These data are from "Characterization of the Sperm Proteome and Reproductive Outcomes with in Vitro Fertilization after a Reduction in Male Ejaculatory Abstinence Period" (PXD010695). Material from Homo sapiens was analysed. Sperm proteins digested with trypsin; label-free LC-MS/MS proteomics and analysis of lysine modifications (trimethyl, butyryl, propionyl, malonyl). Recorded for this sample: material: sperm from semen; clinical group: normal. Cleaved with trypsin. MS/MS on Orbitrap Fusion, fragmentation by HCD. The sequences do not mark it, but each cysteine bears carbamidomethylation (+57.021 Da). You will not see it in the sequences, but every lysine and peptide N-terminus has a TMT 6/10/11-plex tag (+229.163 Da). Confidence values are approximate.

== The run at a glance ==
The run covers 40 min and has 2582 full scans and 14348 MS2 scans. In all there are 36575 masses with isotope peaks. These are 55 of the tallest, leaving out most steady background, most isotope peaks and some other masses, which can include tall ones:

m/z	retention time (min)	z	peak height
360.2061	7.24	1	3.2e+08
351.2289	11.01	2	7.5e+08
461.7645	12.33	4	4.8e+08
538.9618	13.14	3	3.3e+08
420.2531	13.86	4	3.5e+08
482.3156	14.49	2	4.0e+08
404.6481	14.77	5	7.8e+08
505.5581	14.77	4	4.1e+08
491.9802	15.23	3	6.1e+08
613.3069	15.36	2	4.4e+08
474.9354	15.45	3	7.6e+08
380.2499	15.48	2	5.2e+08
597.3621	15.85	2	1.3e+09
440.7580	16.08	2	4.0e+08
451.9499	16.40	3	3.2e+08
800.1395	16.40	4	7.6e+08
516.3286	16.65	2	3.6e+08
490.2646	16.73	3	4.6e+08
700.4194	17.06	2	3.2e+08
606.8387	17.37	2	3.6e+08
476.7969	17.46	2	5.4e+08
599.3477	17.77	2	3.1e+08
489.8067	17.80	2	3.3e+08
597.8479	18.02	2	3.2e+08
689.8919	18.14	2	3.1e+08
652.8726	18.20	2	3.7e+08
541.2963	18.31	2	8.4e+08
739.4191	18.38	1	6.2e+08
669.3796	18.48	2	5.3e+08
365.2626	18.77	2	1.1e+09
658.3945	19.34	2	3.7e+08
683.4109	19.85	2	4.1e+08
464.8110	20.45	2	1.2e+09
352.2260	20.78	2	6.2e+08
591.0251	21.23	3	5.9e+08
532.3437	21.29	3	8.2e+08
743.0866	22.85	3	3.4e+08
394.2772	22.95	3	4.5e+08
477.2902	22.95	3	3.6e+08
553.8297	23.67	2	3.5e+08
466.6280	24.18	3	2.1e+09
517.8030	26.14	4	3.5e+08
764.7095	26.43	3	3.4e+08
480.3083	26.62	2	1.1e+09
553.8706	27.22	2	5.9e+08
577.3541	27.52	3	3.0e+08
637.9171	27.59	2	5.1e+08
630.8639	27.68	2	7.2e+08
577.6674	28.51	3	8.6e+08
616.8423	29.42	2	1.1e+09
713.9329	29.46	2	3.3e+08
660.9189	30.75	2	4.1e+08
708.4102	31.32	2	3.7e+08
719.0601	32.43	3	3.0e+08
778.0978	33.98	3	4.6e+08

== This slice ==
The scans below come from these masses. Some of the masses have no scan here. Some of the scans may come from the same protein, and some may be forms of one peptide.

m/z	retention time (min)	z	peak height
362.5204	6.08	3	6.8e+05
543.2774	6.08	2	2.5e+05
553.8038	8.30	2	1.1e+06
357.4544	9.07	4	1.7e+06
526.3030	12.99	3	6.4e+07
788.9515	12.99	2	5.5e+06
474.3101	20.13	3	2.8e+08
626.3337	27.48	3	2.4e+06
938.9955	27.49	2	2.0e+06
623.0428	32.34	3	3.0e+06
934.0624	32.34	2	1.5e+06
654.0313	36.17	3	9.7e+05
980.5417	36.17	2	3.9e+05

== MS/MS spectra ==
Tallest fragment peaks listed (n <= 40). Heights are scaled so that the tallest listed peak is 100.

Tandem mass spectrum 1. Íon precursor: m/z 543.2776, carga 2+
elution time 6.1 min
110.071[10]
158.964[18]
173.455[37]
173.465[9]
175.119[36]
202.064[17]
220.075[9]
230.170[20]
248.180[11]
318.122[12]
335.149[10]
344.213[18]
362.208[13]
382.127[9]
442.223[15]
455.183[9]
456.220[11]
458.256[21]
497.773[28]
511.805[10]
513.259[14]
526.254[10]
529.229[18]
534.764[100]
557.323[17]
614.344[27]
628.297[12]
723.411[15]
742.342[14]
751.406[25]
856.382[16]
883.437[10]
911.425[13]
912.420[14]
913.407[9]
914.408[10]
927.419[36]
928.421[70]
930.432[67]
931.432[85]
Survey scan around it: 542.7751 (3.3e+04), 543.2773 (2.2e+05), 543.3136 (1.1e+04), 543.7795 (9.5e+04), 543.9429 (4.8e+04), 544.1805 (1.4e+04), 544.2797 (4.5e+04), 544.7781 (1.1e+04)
Top hit: NNVGHCR - 99%
From: Beta-defensin 125 (DEFB125, Q8N687)
Peak assignments: 110.071: immonium H, 175.119: y1+, 230.170: cleaved tag, 318.122: y2-NH3+, 335.149: y2+, 344.213: b1+, 455.183: y3-NH3+, 456.220: b6++, 458.256: b2+, 529.229: y4+, 534.764: precursor-NH3++, 557.323: b3+, 614.344: b4+, 628.297: y5+, 723.411: a5+, 742.342: y6+, 751.406: b5+

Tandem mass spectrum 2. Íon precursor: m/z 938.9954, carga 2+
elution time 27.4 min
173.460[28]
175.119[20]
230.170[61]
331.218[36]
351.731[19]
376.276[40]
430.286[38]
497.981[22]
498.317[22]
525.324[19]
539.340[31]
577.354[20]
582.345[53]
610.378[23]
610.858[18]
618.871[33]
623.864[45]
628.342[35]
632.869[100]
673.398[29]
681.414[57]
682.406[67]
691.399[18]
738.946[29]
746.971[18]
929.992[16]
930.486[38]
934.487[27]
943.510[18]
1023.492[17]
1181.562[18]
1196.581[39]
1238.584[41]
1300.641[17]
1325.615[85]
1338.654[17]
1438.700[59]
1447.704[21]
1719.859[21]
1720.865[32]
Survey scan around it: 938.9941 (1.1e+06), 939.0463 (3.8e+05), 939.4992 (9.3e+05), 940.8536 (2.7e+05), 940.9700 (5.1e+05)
Top hit: TVFNNEFDAAYK - 99%
From: Cilia- and flagella-associated protein 43 (CFAP43, Q8NDM7)
Peak assignments: 230.170: cleaved tag, 331.218: b1+, 376.276: y1+, 430.286: b2+, 539.340: y2+, 577.354: b3+, 610.378: y3+, 681.414: y4+, 691.399: b4+, 929.992: precursor-H2O++, 930.486: precursor-NH3++, 934.487: b6+, 943.510: y6+, 1196.581: b8+, 1300.641: y9+, 1338.654: b10+, 1447.704: y10+

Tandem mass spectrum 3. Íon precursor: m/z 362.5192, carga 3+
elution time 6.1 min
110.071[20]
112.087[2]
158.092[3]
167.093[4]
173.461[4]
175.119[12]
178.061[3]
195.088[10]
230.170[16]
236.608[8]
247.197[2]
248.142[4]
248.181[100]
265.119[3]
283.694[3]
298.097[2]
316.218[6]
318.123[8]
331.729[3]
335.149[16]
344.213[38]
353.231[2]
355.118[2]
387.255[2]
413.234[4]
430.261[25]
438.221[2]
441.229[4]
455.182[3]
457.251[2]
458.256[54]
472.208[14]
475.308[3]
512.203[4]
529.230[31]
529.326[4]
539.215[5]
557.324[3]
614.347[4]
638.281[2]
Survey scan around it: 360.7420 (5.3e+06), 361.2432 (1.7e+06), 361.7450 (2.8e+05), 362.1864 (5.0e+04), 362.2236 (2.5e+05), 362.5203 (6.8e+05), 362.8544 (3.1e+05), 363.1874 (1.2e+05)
The same neutral mass as scan 1, in a different charge state and at about the same time. The peaks in common include that scan's b1+, b2+, b3+, b4+, y1+, y2+ and y4+.
Top hit: NNVGHCR - 99%
From: Beta-defensin 125 (DEFB125, Q8N687)
Peak assignments: 110.071: immonium H, 112.087: immonium R-NH3, 158.092: y1-NH3+, 167.093: internal GH-CO, 175.119: y1+, 195.088: internal GH, 230.170: cleaved tag, 236.608: y3++, 265.119: y4++, 298.097: internal HC, 316.218: a1+, 318.123: y2-NH3+, 335.149: y2+, 344.213: b1+, 355.118: internal GHC, 430.261: a2+, 441.229: b2-NH3+, 455.182: y3-NH3+, 458.256: b2+, 472.208: y3+, 512.203: y4-NH3+, 529.230: y4+, 529.326: a3+, 557.324: b3+, 614.347: b4+

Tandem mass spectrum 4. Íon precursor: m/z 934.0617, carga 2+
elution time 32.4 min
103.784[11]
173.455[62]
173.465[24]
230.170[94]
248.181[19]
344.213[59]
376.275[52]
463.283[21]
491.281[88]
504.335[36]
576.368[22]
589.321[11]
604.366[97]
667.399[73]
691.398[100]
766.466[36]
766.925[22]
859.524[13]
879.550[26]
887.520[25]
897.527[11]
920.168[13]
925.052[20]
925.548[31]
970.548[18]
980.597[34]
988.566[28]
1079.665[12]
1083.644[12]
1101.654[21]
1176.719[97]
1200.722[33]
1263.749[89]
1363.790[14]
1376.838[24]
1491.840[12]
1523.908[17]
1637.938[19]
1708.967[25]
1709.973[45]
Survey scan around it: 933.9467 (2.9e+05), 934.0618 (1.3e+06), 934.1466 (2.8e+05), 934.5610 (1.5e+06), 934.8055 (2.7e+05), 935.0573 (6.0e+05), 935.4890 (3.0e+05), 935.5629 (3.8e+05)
Top hit: NFISPVTLVYQK - 99%
From: Cilia- and flagella-associated protein 43 (CFAP43, Q8NDM7)
Peak assignments: 230.170: cleaved tag, 344.213: b1+, 376.275: y1+, 463.283: a2+, 491.281: b2+, 504.335: y2+, 576.368: a3+, 604.366: b3+, 667.399: y3+, 691.398: b4+, 766.466: y4+, 859.524: a6+, 879.550: y5+, 887.520: b6+, 925.052: precursor-H2O++, 925.548: precursor-NH3++, 970.548: b7-H2O+, 980.597: y6+, 988.566: b7+, 1079.665: y7+, 1083.644: b8-H2O+, 1101.654: b8+, 1176.719: y8+, 1200.722: b9+, 1263.749: y9+, 1363.790: b10+, 1376.838: y10+, 1491.840: b11+, 1523.908: y11+

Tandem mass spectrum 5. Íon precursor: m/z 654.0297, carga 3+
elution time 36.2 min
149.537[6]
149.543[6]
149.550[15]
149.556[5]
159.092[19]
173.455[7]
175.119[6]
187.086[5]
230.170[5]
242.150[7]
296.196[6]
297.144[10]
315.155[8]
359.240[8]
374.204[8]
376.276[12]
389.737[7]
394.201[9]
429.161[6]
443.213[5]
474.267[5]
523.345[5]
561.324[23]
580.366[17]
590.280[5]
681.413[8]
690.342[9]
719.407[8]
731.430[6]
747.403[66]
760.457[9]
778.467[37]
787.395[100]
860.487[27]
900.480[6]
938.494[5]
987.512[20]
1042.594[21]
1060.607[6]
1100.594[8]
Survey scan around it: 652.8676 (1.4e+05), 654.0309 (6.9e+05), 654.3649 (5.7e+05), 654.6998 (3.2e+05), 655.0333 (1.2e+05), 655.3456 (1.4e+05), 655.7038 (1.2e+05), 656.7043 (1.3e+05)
Top hit: SPFWILSIPSEDIAR - 99%
From: tRNA (guanine(10)-N(2))-methyltransferase TRMT11 (TRMT11, Q7Z4G4)
Peak assignments: 159.092: immonium W, 175.119: y1+, 230.170: cleaved tag, 359.240: y3+, 394.201: y7++, 429.161: internal PSED, 474.267: y4+, 561.324: b3+, 690.342: y6+, 719.407: a4+, 747.403: b4+, 787.395: y7+, 860.487: b5+, 900.480: y8+, 987.512: y9+, 1042.594: b7-H2O+, 1060.607: b7+, 1100.594: y10+

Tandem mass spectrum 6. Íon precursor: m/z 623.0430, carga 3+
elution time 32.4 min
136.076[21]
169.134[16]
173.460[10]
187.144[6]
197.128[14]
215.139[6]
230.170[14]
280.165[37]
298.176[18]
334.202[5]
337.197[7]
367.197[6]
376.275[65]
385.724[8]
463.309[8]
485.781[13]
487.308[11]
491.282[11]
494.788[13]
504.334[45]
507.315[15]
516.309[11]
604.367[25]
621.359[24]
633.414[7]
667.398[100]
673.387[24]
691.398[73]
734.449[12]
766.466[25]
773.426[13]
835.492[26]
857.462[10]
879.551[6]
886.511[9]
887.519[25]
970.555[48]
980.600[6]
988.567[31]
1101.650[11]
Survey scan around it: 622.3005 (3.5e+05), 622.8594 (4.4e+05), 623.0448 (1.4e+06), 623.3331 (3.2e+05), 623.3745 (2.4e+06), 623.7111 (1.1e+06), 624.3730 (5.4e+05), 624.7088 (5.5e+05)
Same neutral mass as scan 4, at another charge and at about the same time. Recurring here: scan 4's b7+, b8+, y1+, y2+, y3+, y4+, y5+ and y6+.
Top hit: NFISPVTLVYQK - 99%
From: Cilia- and flagella-associated protein 43 (CFAP43, Q8NDM7)
Peak assignments: 136.076: immonium Y, 169.134: internal PV-CO, 187.144: internal TL-CO, 197.128: internal PV, 215.139: internal TL, 230.170: cleaved tag, 280.165: internal ISP-H2O, 298.176: internal ISP, 334.202: y3++, 376.275: y1+, 487.308: y2-NH3+, 491.282: b2+, 504.334: y2+, 604.367: b3+, 667.398: y3+, 673.387: b4-H2O+, 691.398: b4+, 766.466: y4+, 879.551: y5+, 887.519: b6+, 970.555: b7-H2O+, 980.600: y6+, 988.567: b7+, 1101.650: b8+

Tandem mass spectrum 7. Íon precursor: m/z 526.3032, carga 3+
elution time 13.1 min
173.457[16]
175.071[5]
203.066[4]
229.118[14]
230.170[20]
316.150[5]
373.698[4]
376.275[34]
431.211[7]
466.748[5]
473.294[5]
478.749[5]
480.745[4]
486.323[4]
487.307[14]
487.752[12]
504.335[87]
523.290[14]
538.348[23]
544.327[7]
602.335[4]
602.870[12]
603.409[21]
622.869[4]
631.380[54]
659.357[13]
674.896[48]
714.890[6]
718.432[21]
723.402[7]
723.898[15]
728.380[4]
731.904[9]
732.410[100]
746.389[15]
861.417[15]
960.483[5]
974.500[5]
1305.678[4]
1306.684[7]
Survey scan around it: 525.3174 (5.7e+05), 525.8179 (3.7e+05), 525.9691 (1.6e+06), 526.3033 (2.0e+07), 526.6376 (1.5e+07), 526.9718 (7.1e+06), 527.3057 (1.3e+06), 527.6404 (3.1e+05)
Top hit: CAERLN(deam)NLK - 95%
From: HEAT repeat-containing protein 5B (HEATR5B, Q9P2D3)
Peak assignments: 230.170: cleaved tag, 373.698: b4++, 376.275: y1+, 478.749: b6-H2O++, 487.752: b6++, 603.409: y3+, 718.432: y4+, 728.380: b4-H2O+, 746.389: b4+, 974.500: b6+

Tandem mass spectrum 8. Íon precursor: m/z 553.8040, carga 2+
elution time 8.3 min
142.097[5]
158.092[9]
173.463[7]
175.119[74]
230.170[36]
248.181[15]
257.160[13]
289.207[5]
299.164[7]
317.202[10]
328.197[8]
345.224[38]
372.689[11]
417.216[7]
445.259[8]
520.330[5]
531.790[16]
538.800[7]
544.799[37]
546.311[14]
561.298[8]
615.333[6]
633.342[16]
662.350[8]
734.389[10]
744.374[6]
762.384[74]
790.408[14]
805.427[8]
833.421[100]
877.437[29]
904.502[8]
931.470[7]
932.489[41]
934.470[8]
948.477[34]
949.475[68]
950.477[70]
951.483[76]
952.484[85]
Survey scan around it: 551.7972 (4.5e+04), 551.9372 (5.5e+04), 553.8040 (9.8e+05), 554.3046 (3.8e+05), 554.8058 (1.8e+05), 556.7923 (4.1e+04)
Top hit: SQTSEAVR - 99%
From: Cilia- and flagella-associated protein 43 (CFAP43, Q8NDM7)
Peak assignments: 158.092: y1-NH3+, 175.119: y1+, 230.170: cleaved tag, 257.160: y2-NH3+, 289.207: a1+, 317.202: b1+, 328.197: y3-NH3+, 345.224: y3+, 445.259: b2+, 544.799: precursor-H2O++, 546.311: b3+, 561.298: y5+, 615.333: b4-H2O+, 633.342: b4+, 662.350: y6+, 734.389: a5+, 744.374: b5-H2O+, 762.384: b5+, 790.408: y7+, 805.427: a6+, 833.421: b6+, 932.489: b7+

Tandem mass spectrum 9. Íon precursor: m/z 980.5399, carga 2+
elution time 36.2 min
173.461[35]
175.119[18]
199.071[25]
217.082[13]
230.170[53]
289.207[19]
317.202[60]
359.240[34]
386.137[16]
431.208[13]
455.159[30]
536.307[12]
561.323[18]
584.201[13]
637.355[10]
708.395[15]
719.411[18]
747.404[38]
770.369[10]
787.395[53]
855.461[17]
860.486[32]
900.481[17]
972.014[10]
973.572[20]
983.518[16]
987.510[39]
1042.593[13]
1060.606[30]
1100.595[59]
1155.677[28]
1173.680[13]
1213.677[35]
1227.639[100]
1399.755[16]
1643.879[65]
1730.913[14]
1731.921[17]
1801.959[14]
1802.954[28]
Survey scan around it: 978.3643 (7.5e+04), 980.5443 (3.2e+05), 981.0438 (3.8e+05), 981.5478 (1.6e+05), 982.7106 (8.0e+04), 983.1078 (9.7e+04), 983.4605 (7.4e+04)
The same neutral mass as scan 5, in a different charge state and at about the same time. Recurring here: scan 5's b5+, b7+, y1+, y3+, y7+, y8+, y9+ and y10+.
Top hit: SPFWILSIPSEDIAR - 99%
From: tRNA (guanine(10)-N(2))-methyltransferase TRMT11 (TRMT11, Q7Z4G4)
Peak assignments: 175.119: y1+, 199.071: internal SE-H2O, 217.082: internal SE, 230.170: cleaved tag, 289.207: a1+, 317.202: b1+, 359.240: y3+, 431.208: internal PFW, 561.323: b3+, 719.411: a4+, 747.404: b4+, 770.369: y7-NH3+, 787.395: y7+, 860.486: b5+, 900.481: y8+, 973.572: b6+, 987.510: y9+, 1042.593: b7-H2O+, 1060.606: b7+, 1100.595: y10+, 1155.677: b8-H2O+, 1173.680: b8+, 1213.677: y11+, 1399.755: y12+, 1643.879: y14+

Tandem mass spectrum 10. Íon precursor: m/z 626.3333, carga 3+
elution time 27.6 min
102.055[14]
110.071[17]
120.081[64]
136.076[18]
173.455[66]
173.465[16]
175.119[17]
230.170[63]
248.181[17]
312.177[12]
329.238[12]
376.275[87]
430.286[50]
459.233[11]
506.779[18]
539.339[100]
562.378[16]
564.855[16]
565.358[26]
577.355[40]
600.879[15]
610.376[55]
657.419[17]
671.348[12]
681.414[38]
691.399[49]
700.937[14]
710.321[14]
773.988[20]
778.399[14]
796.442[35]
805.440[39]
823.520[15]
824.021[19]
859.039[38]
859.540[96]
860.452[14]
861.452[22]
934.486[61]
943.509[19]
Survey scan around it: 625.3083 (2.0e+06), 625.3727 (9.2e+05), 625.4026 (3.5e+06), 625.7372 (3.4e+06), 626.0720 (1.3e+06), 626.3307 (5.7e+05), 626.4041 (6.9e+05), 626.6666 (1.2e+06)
The same neutral mass as scan 2, at another charge and at about the same time. Shared peaks include scan 2's b3+, b4+, b6+, y1+, y2+, y3+, y4+ and y6+.
Top hit: TVFNNEFDAAYK - 99%
From: Cilia- and flagella-associated protein 43 (CFAP43, Q8NDM7)
Peak assignments: 102.055: immonium E, 120.081: immonium F, 136.076: immonium Y, 230.170: cleaved tag, 376.275: y1+, 430.286: b2+, 539.339: y2+, 577.355: b3+, 610.376: y3+, 681.414: y4+, 691.399: b4+, 796.442: y5+, 805.440: b5+, 934.486: b6+, 943.509: y6+

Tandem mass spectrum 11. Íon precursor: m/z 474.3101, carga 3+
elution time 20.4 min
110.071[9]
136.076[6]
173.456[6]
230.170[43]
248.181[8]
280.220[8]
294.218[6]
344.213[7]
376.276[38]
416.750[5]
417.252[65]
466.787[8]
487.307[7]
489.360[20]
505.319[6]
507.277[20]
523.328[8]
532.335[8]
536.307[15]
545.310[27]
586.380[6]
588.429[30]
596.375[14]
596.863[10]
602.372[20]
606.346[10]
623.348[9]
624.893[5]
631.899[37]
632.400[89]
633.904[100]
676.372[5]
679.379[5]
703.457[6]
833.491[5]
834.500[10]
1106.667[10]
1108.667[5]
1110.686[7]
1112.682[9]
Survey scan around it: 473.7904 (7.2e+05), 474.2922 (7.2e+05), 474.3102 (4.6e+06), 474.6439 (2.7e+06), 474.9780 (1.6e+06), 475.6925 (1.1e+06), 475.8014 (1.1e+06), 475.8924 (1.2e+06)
Top hit: IFELTVIK - 50%
From: CUGBP Elav-like family member 3 (CELF3, Q5SZQ8), if the peptide is right
Peak assignments: 230.170: cleaved tag, 376.276: y1+, 489.360: y2+, 588.429: y3+, 833.491: b5+

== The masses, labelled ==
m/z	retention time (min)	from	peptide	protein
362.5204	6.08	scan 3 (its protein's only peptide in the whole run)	NNVGHCR	DEFB125 (rests on one peptide)
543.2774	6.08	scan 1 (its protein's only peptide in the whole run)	NNVGHCR	DEFB125 (rests on one peptide)
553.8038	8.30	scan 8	SQTSEAVR	CFAP43
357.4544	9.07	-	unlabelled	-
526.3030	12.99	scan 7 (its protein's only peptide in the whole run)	CAERLN(deam)NLK	HEATR5B (rests on one peptide)
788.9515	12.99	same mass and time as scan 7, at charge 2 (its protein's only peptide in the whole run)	CAERLN(deam)NLK	HEATR5B (rests on one peptide)
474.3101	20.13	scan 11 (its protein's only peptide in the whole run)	IFELTVIK (uncertain)	CELF3, if the peptide is right (rests on one peptide)
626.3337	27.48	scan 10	TVFNNEFDAAYK	CFAP43
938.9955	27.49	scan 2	TVFNNEFDAAYK	CFAP43
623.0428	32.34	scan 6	NFISPVTLVYQK	CFAP43
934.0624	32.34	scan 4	NFISPVTLVYQK	CFAP43
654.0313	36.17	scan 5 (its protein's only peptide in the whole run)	SPFWILSIPSEDIAR	TRMT11 (rests on one peptide)
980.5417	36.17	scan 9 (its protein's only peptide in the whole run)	SPFWILSIPSEDIAR	TRMT11 (rests on one peptide)

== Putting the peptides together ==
- Scans 2, 4, 6, 8 and 10: 3 peptides of Cilia- and flagella-associated protein 43 (CFAP43, Q8NDM7). These scans cover residues 302-313, 1021-1032 and 1257-1264 of its 1665 residues.